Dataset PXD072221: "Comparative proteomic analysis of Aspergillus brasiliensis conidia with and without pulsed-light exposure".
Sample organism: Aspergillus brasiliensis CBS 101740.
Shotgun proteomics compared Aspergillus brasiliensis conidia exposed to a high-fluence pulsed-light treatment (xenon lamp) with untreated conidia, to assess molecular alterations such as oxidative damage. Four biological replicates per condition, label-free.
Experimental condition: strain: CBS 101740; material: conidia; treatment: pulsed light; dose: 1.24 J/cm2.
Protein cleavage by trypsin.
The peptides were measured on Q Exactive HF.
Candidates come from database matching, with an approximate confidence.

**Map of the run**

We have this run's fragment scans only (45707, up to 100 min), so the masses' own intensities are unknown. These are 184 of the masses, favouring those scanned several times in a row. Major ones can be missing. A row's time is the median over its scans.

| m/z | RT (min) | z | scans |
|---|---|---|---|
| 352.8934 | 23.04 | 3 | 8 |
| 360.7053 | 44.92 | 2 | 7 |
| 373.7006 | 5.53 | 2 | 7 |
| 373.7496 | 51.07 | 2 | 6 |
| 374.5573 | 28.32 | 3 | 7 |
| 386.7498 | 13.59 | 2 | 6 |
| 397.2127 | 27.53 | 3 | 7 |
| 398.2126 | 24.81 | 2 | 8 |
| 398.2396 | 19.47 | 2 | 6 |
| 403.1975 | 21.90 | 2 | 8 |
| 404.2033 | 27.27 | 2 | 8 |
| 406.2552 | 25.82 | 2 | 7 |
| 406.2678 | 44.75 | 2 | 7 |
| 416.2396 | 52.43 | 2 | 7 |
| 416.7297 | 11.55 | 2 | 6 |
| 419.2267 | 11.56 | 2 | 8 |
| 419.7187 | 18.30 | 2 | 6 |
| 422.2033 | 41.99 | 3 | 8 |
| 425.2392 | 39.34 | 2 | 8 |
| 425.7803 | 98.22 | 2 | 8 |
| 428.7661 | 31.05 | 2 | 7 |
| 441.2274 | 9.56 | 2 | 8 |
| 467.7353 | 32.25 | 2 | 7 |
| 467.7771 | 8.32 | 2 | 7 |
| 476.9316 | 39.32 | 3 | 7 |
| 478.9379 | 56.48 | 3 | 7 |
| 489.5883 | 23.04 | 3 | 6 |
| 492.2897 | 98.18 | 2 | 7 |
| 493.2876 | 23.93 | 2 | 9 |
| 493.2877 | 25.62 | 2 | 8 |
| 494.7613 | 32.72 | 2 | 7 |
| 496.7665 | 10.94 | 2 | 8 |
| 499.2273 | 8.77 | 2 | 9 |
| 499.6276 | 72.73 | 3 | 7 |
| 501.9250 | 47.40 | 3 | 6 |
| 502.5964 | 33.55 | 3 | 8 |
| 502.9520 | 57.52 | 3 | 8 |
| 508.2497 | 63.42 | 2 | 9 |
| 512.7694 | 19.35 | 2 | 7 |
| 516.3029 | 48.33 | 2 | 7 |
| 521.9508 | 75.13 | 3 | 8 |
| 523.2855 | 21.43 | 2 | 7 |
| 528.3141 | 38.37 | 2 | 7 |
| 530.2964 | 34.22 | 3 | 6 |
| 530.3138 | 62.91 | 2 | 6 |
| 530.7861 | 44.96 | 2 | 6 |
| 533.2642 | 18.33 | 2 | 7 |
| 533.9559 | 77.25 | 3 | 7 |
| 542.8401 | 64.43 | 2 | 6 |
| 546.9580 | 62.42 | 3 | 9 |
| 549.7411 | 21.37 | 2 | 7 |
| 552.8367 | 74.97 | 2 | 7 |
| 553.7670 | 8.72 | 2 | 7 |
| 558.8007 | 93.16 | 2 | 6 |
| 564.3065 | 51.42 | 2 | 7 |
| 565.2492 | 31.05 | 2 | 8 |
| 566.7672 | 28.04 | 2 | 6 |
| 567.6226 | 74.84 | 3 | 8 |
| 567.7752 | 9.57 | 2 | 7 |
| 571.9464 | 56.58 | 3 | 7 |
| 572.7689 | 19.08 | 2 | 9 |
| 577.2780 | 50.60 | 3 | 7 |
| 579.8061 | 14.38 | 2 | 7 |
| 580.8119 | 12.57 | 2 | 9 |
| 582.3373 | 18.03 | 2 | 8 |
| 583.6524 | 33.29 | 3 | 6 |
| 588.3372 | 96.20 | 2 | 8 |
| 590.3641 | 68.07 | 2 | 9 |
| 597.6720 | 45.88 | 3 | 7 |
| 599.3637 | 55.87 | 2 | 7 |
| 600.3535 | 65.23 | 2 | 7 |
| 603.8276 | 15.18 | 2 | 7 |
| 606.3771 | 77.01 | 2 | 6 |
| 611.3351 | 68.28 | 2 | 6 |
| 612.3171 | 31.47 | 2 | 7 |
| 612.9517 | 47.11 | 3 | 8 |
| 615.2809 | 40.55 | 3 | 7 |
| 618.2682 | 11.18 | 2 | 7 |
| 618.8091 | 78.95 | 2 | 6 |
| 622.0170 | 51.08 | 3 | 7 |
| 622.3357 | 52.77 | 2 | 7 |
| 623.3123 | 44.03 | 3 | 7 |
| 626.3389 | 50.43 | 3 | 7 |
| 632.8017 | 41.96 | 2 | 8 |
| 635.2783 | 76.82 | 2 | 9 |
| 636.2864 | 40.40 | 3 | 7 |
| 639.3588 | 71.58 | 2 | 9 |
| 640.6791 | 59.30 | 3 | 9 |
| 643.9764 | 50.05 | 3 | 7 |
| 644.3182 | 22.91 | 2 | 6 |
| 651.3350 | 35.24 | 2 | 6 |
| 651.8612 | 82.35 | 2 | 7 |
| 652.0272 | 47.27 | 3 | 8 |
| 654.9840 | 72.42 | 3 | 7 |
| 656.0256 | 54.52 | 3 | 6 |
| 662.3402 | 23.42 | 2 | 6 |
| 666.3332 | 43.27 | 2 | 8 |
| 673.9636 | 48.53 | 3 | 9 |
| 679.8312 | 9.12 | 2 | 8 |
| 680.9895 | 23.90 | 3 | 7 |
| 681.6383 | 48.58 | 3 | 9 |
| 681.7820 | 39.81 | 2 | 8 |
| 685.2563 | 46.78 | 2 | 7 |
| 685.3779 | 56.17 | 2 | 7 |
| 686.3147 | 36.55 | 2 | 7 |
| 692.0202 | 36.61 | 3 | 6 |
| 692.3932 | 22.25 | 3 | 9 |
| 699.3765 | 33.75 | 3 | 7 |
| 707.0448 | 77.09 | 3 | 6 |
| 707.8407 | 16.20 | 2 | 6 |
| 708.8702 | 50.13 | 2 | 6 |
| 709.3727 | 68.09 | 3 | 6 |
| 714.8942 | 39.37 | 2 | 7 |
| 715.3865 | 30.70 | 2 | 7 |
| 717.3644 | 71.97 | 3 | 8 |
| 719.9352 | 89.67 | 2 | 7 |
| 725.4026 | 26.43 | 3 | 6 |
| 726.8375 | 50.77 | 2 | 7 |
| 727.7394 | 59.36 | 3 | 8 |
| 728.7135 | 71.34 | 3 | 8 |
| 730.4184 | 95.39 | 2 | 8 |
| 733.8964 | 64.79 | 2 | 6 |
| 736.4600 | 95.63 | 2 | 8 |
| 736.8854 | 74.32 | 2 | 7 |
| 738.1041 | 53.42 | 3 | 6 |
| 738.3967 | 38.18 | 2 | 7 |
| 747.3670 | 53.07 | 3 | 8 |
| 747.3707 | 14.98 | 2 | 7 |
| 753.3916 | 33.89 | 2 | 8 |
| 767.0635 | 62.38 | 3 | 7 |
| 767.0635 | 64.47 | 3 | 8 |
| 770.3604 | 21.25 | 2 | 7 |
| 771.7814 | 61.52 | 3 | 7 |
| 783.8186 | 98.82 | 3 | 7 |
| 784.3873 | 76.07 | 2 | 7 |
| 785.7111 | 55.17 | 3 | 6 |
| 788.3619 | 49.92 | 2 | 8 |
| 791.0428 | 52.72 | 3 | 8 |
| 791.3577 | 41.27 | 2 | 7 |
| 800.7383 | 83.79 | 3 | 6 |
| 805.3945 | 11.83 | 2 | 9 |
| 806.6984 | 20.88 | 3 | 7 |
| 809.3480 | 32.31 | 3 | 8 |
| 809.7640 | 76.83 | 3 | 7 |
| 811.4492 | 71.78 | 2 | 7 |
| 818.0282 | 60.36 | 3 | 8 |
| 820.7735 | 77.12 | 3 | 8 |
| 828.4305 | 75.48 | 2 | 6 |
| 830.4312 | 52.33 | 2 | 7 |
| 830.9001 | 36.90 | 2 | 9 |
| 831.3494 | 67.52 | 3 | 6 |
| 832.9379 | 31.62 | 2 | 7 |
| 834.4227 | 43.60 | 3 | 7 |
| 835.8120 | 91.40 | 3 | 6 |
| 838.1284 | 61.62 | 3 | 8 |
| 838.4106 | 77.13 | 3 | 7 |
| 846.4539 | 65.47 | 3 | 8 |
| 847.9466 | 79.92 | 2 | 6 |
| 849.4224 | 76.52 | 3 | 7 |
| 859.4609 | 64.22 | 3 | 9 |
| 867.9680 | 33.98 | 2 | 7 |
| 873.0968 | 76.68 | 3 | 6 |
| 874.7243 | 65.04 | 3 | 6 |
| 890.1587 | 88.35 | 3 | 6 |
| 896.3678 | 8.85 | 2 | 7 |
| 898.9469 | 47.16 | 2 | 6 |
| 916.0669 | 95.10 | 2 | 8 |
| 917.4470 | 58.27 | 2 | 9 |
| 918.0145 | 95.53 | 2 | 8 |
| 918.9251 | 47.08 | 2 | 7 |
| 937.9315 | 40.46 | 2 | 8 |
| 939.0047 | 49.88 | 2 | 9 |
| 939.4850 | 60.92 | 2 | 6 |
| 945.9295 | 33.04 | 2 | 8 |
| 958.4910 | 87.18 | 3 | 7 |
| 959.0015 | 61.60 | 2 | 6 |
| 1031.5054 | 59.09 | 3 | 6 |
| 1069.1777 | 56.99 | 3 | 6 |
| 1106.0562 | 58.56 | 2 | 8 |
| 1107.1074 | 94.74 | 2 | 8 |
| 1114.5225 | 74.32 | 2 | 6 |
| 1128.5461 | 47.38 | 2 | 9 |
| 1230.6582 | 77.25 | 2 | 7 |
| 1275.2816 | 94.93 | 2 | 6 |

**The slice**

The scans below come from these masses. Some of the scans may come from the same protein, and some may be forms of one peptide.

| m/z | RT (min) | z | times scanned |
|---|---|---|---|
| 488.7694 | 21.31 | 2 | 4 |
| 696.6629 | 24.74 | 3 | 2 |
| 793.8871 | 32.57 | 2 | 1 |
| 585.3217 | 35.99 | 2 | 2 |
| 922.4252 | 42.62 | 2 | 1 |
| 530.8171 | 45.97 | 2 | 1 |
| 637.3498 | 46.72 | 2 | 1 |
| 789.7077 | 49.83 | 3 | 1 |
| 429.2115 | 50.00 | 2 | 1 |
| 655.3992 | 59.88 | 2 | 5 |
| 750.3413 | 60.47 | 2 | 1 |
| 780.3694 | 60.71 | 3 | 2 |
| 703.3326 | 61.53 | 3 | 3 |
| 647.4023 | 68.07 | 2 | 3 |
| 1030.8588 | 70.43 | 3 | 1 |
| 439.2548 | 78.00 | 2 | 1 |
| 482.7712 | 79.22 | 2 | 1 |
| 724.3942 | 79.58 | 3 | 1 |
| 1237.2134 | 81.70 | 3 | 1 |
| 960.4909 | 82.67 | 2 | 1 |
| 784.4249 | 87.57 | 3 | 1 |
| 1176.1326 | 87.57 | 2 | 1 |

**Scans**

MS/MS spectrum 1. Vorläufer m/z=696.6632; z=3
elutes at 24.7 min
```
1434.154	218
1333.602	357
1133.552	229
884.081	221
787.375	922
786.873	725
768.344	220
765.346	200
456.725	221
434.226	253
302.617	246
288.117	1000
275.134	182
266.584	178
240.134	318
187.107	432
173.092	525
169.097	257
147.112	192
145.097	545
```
Annotation:
- 147.112: y1 +K
- 434.226: y4 +EAS
- 1133.552: y11
- 1333.602: y13 +AE
- 786.873: y16^2 +PAA
- 173.092: b2 +TA
- 288.117: b3 +D
- 145.097: a2
- 169.097: PA internal
- 240.134: PAA internal
- 787.375: y16^2 iso1
Proposed sequence: TADVEPAAAENVDDGAKEASK - high
Protein: RNA polymerase II degradation factor 1 (ASPBRDRAFT_117017, A0A1L9UWI9)

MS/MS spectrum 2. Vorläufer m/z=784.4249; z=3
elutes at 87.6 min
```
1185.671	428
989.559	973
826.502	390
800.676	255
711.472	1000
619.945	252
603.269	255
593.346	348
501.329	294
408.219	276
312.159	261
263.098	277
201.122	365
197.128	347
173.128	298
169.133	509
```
Annotation:
- 501.329: y5
- 711.472: y7 +PL
- 826.502: y8 +D
- 989.559: y9 +Y
- 1185.671: y11 +PV
- 593.346: y11^2
- 169.133: PV-28 internal
- 173.128: TV-28 internal
- 197.128: PV internal
- 201.122: TV internal
Proposed sequence: IVDSAFTVAFDPVYDPLLAAVK - low
Protein: Methionine aminopeptidase 2 (ASPBRDRAFT_66336, A0A1L9UIE1), if the peptide is right

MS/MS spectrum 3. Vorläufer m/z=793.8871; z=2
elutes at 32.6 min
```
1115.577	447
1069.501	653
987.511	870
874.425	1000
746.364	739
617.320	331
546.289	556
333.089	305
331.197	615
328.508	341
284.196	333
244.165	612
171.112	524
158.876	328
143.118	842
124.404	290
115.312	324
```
Annotation:
- 244.165: y2 +PK
- 331.197: y3 +S
- 546.289: y5 +SQ
- 617.320: y6 +A
- 746.364: y7 +E
- 874.425: y8 +Q
- 987.511: y9 +L
- 1115.577: y10 +Q
- 171.112: b2 +GI
- 143.118: a2
Proposed sequence: GIGDEQLQEASQSPK - very high
Protein: NIPSNAP domain-containing protein (ASPBRDRAFT_51015, A0A1L9V348)

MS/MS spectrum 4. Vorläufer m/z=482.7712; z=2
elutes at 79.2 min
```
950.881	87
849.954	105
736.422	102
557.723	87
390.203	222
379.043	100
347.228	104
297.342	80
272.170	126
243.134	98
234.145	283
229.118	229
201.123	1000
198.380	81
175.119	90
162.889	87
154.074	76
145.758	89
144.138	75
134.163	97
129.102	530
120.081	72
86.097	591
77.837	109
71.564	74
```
Annotation:
- 234.145: y2 +KS
- 347.228: y3 +I
- 736.422: y6 +LEF
- 229.118: b2 +DL
- 201.123: a2
- 243.134: LE internal
- 390.203: LEF internal
- 86.097: imm. L/I
- 120.081: imm. F
Proposed sequence: DLLEFIKS - high
Protein: AB hydrolase-1 domain-containing protein (ASPBRDRAFT_49006, A0A1L9U3X5)

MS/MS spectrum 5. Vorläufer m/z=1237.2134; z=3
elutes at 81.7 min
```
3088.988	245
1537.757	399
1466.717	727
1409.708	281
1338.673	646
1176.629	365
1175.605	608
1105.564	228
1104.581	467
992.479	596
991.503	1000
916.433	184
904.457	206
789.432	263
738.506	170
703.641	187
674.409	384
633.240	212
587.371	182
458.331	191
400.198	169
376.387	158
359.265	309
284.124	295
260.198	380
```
Annotation: no assignments
Proposed sequence: not identified

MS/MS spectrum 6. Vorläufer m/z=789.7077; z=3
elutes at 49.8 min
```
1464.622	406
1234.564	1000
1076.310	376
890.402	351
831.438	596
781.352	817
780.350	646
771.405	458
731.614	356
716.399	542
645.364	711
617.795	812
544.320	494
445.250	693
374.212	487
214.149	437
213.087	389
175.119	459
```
Annotation:
- 175.119: y1 +R
- 445.250: y4 +AAQ
- 544.320: y5 +V
- 645.364: y6 +T
- 716.399: y7 +A
- 831.438: y8 +D
- 374.212: b3 +LPY
Proposed sequence: LPYNYYGTYGQSQDATVAAQR picked at isotope +1 - high
Protein: RNA polymerase II degradation factor 1 (ASPBRDRAFT_117017, A0A1L9UWI9)

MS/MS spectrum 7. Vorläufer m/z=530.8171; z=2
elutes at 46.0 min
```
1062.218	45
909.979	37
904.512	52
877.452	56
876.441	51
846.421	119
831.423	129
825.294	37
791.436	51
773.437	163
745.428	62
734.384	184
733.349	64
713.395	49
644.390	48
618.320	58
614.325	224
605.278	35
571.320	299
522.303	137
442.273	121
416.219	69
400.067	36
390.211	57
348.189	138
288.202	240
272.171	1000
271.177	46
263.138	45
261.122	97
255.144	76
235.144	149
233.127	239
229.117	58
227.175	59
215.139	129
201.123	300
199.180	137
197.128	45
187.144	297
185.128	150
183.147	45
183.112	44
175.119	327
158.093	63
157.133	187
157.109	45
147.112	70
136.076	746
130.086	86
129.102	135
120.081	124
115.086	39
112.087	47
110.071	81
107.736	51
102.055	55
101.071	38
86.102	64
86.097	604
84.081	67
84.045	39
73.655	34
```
Annotation:
- 175.119: y1 +R
- 288.202: y2 +L
- 791.436: y7
- 904.512: y8 +L
- 644.390: b6
- 773.437: b7 +E
- 157.109: y1-18
- 158.093: y1-17
- 271.177: y2-17
- 522.303: parent-17^2
- 84.045: imm. E-18
- 86.097: imm. L/I
- 102.055: imm. E
- 112.087: imm. R-17
- 120.081: imm. F
Proposed sequence: RLGGLFELR - very high
Protein: NIPSNAP domain-containing protein (ASPBRDRAFT_51015, A0A1L9V348)

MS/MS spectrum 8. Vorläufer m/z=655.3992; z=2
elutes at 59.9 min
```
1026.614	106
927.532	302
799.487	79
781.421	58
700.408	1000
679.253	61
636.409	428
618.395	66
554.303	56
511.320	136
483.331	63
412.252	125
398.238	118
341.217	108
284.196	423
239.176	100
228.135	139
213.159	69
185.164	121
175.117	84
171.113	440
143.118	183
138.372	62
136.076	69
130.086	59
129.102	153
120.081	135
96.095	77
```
Annotation:
- 700.408: y6
- 799.487: y7 +V
- 927.532: y9 +GA
- 1026.614: y10 +V
- 171.113: b2 +AV
- 284.196: b3 +L
- 511.320: b6 +VGA
- 129.102: y1-18
- 130.086: y1-17
- 636.409: y6-64
- 143.118: a2
- 483.331: a6
- 185.164: VL-28 internal
- 213.159: VL internal
- 228.135: VGA internal
- 341.217: LVGA internal
- 554.303: PPLM[Oxidation]V internal
Proposed sequence: AVLVGAVPPLM[Oxidation]VK - high
Protein: AB hydrolase-1 domain-containing protein (ASPBRDRAFT_49006, A0A1L9U3X5)

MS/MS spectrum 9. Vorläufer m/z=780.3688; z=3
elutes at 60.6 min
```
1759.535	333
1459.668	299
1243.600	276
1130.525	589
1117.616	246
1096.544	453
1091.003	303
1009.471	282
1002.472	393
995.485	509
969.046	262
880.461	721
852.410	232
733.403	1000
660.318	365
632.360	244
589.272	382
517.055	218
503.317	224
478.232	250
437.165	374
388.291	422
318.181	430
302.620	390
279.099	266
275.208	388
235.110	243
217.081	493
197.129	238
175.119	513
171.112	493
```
Annotation:
- 275.208: y2 +KK
- 388.291: y3 +L
- 503.317: y4 +D
- 632.360: y5 +E
- 733.403: y6 +T
- 880.461: y7 +F
- 995.485: y8 +D
- 1096.544: y9 +T
- 1459.668: y12 +FSE
- 1009.471: y17^2
- 1091.003: y18^2 +Y
- 437.165: b4
- 217.081: SE internal
Proposed sequence: SAYDSIKDFSETDFTEDLKK - very high
Protein: AB hydrolase-1 domain-containing protein (ASPBRDRAFT_49006, A0A1L9U3X5)

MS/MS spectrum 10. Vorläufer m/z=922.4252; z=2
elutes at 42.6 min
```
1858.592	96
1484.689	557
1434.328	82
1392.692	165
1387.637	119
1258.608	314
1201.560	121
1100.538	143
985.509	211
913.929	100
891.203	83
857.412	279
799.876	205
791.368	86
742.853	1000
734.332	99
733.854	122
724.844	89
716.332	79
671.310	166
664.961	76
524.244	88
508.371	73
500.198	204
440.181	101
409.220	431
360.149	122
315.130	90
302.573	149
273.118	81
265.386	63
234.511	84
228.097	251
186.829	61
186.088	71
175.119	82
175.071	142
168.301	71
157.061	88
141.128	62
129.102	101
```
Annotation:
- 175.119: y1 +R
- 409.220: y3 +SF
- 524.244: y4 +D
- 671.310: y5 +F
- 857.412: y7 +SV
- 985.509: y8 +K
- 1100.538: y9 +D
- 1258.608: y11 +GT
- 1387.637: y12 +E
- 1484.689: y13 +P
- 742.853: y13^2
- 799.876: y14^2 +N
- 175.071: b2 +SS
- 360.149: b4 +AN
- 733.854: y13-18^2
- 734.332: y13-17^2
- 791.368: y14-17^2
- 157.061: b2-18
- 228.097: b3-18
- 440.181: b5-17
- 913.929: parent-17^2
- 186.088: AN internal
- 273.118: SAN internal
- 500.198: PEGTD internal
Proposed sequence: SSANPEGTDKSVFDSFR - very high
Protein: AB hydrolase-1 domain-containing protein (ASPBRDRAFT_49006, A0A1L9U3X5)

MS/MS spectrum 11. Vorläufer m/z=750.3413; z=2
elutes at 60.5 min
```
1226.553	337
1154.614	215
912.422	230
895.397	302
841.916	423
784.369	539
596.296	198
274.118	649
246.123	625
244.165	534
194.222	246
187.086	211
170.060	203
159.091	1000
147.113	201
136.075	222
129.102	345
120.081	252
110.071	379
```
Annotation:
- 147.113: y1 +K
- 596.296: y5
- 784.369: y7 +GM
- 912.422: y8 +Q
- 1226.553: y10 +WQ
- 274.118: b2 +SW
- 129.102: y1-18
- 895.397: y8-17
- 246.123: a2
- 120.081: imm. F
- 159.091: imm. W
Proposed sequence: SWWQQGMNTSFK - high
Protein: AB hydrolase-1 domain-containing protein (ASPBRDRAFT_49006, A0A1L9U3X5)

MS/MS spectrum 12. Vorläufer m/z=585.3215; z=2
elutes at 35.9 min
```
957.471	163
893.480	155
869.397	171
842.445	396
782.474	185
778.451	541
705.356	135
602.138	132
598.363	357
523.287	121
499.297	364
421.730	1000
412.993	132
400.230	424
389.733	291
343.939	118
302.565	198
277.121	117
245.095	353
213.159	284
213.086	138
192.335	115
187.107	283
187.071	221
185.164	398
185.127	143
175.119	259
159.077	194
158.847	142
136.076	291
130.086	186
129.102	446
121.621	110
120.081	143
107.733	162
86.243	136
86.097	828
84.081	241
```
Annotation:
- 175.119: y1 +R
- 400.230: y4 +GPA
- 499.297: y5 +V
- 598.363: y6 +V
- 842.445: y8 +PM[Oxidation]
- 421.730: y8^2
- 957.471: y9 +D
- 213.159: b2 +VL
- 778.451: y8-64
- 389.733: y8-64^2
- 893.480: y9-64
- 185.164: a2
- 213.086: DP internal
- 245.095: PM[Oxidation] internal
- 86.097: imm. L/I
Proposed sequence: VLDPM[Oxidation]VVGPAR - very high
Protein: VWFA domain-containing protein (ASPBRDRAFT_178676, A0A1L9UGZ4)

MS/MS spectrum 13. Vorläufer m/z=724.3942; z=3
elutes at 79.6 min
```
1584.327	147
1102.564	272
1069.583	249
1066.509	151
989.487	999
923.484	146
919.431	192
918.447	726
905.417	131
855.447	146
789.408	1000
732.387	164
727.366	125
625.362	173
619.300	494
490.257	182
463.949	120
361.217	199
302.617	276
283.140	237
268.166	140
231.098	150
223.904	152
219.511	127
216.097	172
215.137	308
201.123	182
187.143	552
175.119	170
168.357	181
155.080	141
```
Annotation:
- 175.119: y1 +R
- 361.217: y3 +SV
- 490.257: y4 +E
- 619.300: y5 +E
- 732.387: y6 +I
- 789.408: y7 +G
- 918.447: y8 +E
- 989.487: y9 +A
- 1102.564: y10 +I
- 215.137: b2 +TI
- 625.362: b6
- 1069.583: b10
- 187.143: a2
- 155.080: PG internal
- 231.098: TE internal
- 283.140: PGQ internal
Proposed sequence: TIKPGQTLTEIAEGIEESVR - high
Protein: Methionine aminopeptidase 2 (ASPBRDRAFT_66336, A0A1L9UIE1)

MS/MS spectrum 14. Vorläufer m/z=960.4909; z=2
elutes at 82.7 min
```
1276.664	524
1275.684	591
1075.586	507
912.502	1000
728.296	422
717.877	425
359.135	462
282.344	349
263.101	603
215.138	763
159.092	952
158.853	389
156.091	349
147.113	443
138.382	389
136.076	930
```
Annotation:
- 147.113: y1 +K
- 912.502: y9
- 1075.586: y10 +Y
- 1275.684: y12 +VT
- 359.135: b3 +GWD
- 136.076: imm. Y
- 159.092: imm. W
Proposed sequence: GWDWVVTYPNDVIGVAK picked at isotope +1 - moderate
Protein: PRISE-like Rossmann-fold domain-containing protein (ASPBRDRAFT_145639, A0A1L9UXZ7), if the peptide is right

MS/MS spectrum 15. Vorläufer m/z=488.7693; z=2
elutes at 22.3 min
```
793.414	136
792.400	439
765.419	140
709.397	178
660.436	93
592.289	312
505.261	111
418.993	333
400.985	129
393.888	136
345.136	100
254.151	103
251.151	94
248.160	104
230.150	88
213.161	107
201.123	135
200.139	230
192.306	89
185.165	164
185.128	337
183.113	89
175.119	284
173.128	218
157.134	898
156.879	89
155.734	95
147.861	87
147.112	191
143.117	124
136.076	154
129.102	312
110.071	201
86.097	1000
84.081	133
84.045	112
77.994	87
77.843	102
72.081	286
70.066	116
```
Annotation:
- 147.112: y1 +K
- 248.160: y2 +T
- 505.261: y5 +GAE
- 592.289: y6 +S
- 792.400: y8 +SI
- 185.128: b2 +AL
- 129.102: y1-18
- 230.150: y2-18
- 254.151: b3-18
- 157.134: a2
- 173.128: LS-28 internal
- 183.113: LS-18 internal
- 201.123: LS internal
- 84.045: imm. E-18
- 84.081: imm. K-17
- 86.097: imm. L/I
Proposed sequence: ALSISGAETK - very high
Protein: PRISE-like Rossmann-fold domain-containing protein (ASPBRDRAFT_145639, A0A1L9UXZ7)

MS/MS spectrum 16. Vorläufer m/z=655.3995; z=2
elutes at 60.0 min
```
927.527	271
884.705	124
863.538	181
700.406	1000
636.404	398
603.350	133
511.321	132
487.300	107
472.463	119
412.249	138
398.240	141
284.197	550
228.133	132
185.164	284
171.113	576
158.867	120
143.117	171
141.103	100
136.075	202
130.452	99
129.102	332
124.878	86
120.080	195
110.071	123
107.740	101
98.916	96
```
Same precursor as scan 8 and at about the same time. The peaks in common include scan 8's b2, b3, b6, y6 and y9.
Annotation:
- 603.350: y5
- 700.406: y6 +P
- 927.527: y9 +GAV
- 171.113: b2 +AV
- 284.197: b3 +L
- 511.321: b6 +VGA
- 129.102: y1-18
- 636.404: y6-64
- 863.538: y9-64
- 143.117: a2
- 228.133: VGA internal
Proposed sequence: AVLVGAVPPLM[Oxidation]VK - very high
Protein: AB hydrolase-1 domain-containing protein (ASPBRDRAFT_49006, A0A1L9U3X5)

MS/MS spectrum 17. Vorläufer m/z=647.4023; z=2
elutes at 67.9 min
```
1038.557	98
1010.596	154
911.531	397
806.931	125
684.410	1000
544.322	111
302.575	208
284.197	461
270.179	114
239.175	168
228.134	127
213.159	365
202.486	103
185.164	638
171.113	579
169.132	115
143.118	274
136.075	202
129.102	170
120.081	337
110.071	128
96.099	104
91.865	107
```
Against scan 8, this peptide measures about 15.99 Da lighter. Shared peaks include scan 8's b2 and b3. Shifted by that mass: scan 8's y6 to 684.410, y9 to 911.531.
Annotation:
- 684.410: y6
- 911.531: y9 +GAV
- 1010.596: y10 +V
- 171.113: b2 +AV
- 284.197: b3 +L
- 129.102: y1-18
- 143.118: a2
- 185.164: VL-28 internal
- 213.159: VL internal
- 228.134: VGA internal
- 270.179: LVG internal
Proposed sequence: AVLVGAVPPLMVK - high
Protein: AB hydrolase-1 domain-containing protein (ASPBRDRAFT_49006, A0A1L9U3X5)

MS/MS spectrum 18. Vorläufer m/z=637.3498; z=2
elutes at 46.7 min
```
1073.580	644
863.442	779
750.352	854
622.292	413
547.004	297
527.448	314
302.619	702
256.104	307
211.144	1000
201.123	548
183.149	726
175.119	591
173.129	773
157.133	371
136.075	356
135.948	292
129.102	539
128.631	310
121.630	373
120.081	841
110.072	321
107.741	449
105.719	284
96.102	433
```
Annotation:
- 175.119: y1 +R
- 622.292: y5
- 750.352: y6 +Q
- 863.442: y7 +I
- 1073.580: y9 +PL
- 201.123: b2 +TV
- 173.129: a2
Proposed sequence: TVPLIQTMQSR - very high
Protein: NIPSNAP domain-containing protein (ASPBRDRAFT_51015, A0A1L9V348)

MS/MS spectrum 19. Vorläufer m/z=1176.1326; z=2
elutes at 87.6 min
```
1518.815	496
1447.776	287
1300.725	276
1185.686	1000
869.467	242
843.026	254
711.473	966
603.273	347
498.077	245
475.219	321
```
Annotation:
- 711.473: y7
- 1185.686: y11
- 1300.725: y12 +D
- 1447.776: y13 +F
- 1518.815: y14 +A
- 475.219: DPVY internal
Proposed sequence: IVDSAFTVAFDPVYDPLLAAVK - low
Protein: Methionine aminopeptidase 2 (ASPBRDRAFT_66336, A0A1L9UIE1), if the peptide is right

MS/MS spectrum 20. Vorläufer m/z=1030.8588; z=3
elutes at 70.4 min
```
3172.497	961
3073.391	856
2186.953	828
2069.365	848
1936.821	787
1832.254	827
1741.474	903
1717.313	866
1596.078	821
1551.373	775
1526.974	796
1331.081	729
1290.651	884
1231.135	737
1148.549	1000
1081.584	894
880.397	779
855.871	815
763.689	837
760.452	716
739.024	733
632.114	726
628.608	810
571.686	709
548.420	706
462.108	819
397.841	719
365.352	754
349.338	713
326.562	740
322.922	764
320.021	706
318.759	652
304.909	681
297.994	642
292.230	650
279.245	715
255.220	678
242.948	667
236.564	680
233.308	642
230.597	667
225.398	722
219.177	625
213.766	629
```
Annotation: no assignments
Proposed sequence: unidentified

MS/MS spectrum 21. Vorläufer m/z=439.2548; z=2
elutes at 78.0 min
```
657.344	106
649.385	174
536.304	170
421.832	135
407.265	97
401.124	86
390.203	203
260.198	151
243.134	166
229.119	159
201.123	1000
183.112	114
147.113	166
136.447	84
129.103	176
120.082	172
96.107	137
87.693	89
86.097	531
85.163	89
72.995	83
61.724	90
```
Compared with scan 4, this peptide measures about 87.03 Da lighter. Shared peaks include scan 4's b2. Shifted by that mass: that scan's y2 to 147.113 (y1 here), y3 to 260.198 (y2 here), y6 to 649.385 (y5 here).
Annotation:
- 147.113: y1 +K
- 260.198: y2 +I
- 407.265: y3 +F
- 536.304: y4 +E
- 649.385: y5 +L
- 229.119: b2 +DL
- 129.103: y1-18
- 201.123: a2
- 243.134: LE internal
- 390.203: LEF internal
- 86.097: imm. L/I
- 120.082: imm. F
Proposed sequence: DLLEFIK - very high
Protein: AB hydrolase-1 domain-containing protein (ASPBRDRAFT_49006, A0A1L9U3X5)

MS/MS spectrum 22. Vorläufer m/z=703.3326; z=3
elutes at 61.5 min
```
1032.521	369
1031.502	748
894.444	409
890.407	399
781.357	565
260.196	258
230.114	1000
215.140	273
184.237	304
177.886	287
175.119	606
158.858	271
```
Annotation:
- 175.119: y1 +R
- 781.357: y5
- 894.444: y6 +I
- 1031.502: y7 +H
- 890.407: y14^2
- 230.114: b2 +TQ
Proposed sequence: TQVGDNDTFVHIWEYQR - high
Protein: NIPSNAP domain-containing protein (ASPBRDRAFT_51015, A0A1L9V348)

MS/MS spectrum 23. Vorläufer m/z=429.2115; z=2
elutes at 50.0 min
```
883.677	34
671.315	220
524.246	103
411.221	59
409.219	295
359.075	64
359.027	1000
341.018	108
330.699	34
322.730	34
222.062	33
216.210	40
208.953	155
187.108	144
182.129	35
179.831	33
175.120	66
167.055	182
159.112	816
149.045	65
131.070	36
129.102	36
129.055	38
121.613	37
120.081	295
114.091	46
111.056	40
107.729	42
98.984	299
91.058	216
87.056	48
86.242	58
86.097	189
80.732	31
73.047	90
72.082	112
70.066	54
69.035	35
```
Against scan 10, the neutral mass is about 986.43 Da lighter. Recurring here: scan 10's y1, y3, y4 and y5.
Annotation:
- 175.120: y1 +R
- 409.219: y3 +SF
- 524.246: y4 +D
- 671.315: y5 +F
- 187.108: b2 +SV
- 159.112: a2
- 72.082: imm. V
- 120.081: imm. F
Proposed sequence: SVFDSFR - high
Protein: AB hydrolase-1 domain-containing protein (ASPBRDRAFT_49006, A0A1L9U3X5)

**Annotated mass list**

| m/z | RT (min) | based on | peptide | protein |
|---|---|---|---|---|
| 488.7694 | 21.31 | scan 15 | ALSISGAETK | PRISE-like Rossmann-fold domain-containing protein (A0A1L9UXZ7) |
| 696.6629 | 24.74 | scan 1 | TADVEPAAAENVDDGAKEASK | RNA polymerase II degradation factor 1 (A0A1L9UWI9) |
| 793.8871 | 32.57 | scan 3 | GIGDEQLQEASQSPK | NIPSNAP domain-containing protein (A0A1L9V348) |
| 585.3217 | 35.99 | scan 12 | VLDPM[Oxidation]VVGPAR | VWFA domain-containing protein (A0A1L9UGZ4) |
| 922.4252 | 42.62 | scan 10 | SSANPEGTDKSVFDSFR | AB hydrolase-1 domain-containing protein (A0A1L9U3X5) |
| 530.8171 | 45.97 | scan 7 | RLGGLFELR | NIPSNAP domain-containing protein (A0A1L9V348) |
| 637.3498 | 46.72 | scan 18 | TVPLIQTMQSR | NIPSNAP domain-containing protein (A0A1L9V348) |
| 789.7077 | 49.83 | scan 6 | LPYNYYGTYGQSQDATVAAQR picked at isotope +1 | RNA polymerase II degradation factor 1 (A0A1L9UWI9) |
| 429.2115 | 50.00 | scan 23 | SVFDSFR | AB hydrolase-1 domain-containing protein (A0A1L9U3X5) |
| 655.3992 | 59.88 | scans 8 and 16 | AVLVGAVPPLM[Oxidation]VK | AB hydrolase-1 domain-containing protein (A0A1L9U3X5) |
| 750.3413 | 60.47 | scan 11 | SWWQQGMNTSFK | AB hydrolase-1 domain-containing protein (A0A1L9U3X5) |
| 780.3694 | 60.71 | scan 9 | SAYDSIKDFSETDFTEDLKK | AB hydrolase-1 domain-containing protein (A0A1L9U3X5) |
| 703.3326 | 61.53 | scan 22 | TQVGDNDTFVHIWEYQR | NIPSNAP domain-containing protein (A0A1L9V348) |
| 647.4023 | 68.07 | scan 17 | AVLVGAVPPLMVK | AB hydrolase-1 domain-containing protein (A0A1L9U3X5) |
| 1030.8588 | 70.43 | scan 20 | not assigned | - |
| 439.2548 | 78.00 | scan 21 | DLLEFIK | AB hydrolase-1 domain-containing protein (A0A1L9U3X5) |
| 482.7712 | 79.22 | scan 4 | DLLEFIKS | AB hydrolase-1 domain-containing protein (A0A1L9U3X5) |
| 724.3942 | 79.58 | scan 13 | TIKPGQTLTEIAEGIEESVR | Methionine aminopeptidase 2 (A0A1L9UIE1) |
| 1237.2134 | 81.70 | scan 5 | not assigned | - |
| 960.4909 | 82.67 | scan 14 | GWDWVVTYPNDVIGVAK picked at isotope +1 (uncertain) | PRISE-like Rossmann-fold domain-containing protein (A0A1L9UXZ7), if the peptide is right |
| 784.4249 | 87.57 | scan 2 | IVDSAFTVAFDPVYDPLLAAVK (uncertain) | Methionine aminopeptidase 2 (A0A1L9UIE1), if the peptide is right |
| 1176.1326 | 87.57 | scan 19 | IVDSAFTVAFDPVYDPLLAAVK (uncertain) | Methionine aminopeptidase 2 (A0A1L9UIE1), if the peptide is right |

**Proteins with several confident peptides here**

- Scans 1 and 6: 2 peptides of RNA polymerase II degradation factor 1 (ASPBRDRAFT_117017, A0A1L9UWI9). These scans cover residues 203-223 and 572-592 of its 907 residues.
- Scans 3, 7, 18 and 22: 4 peptides of NIPSNAP domain-containing protein (ASPBRDRAFT_51015, A0A1L9V348). These scans cover residues 125-139, 217-233, 282-290 and 365-375 of its 386 residues.
- Scans 4, 8, 9, 10, 11, 16, 17, 21 and 23: 7 peptides of AB hydrolase-1 domain-containing protein (ASPBRDRAFT_49006, A0A1L9U3X5). These scans cover residues 118-147, 183-214 and 269-276 of its 276 residues.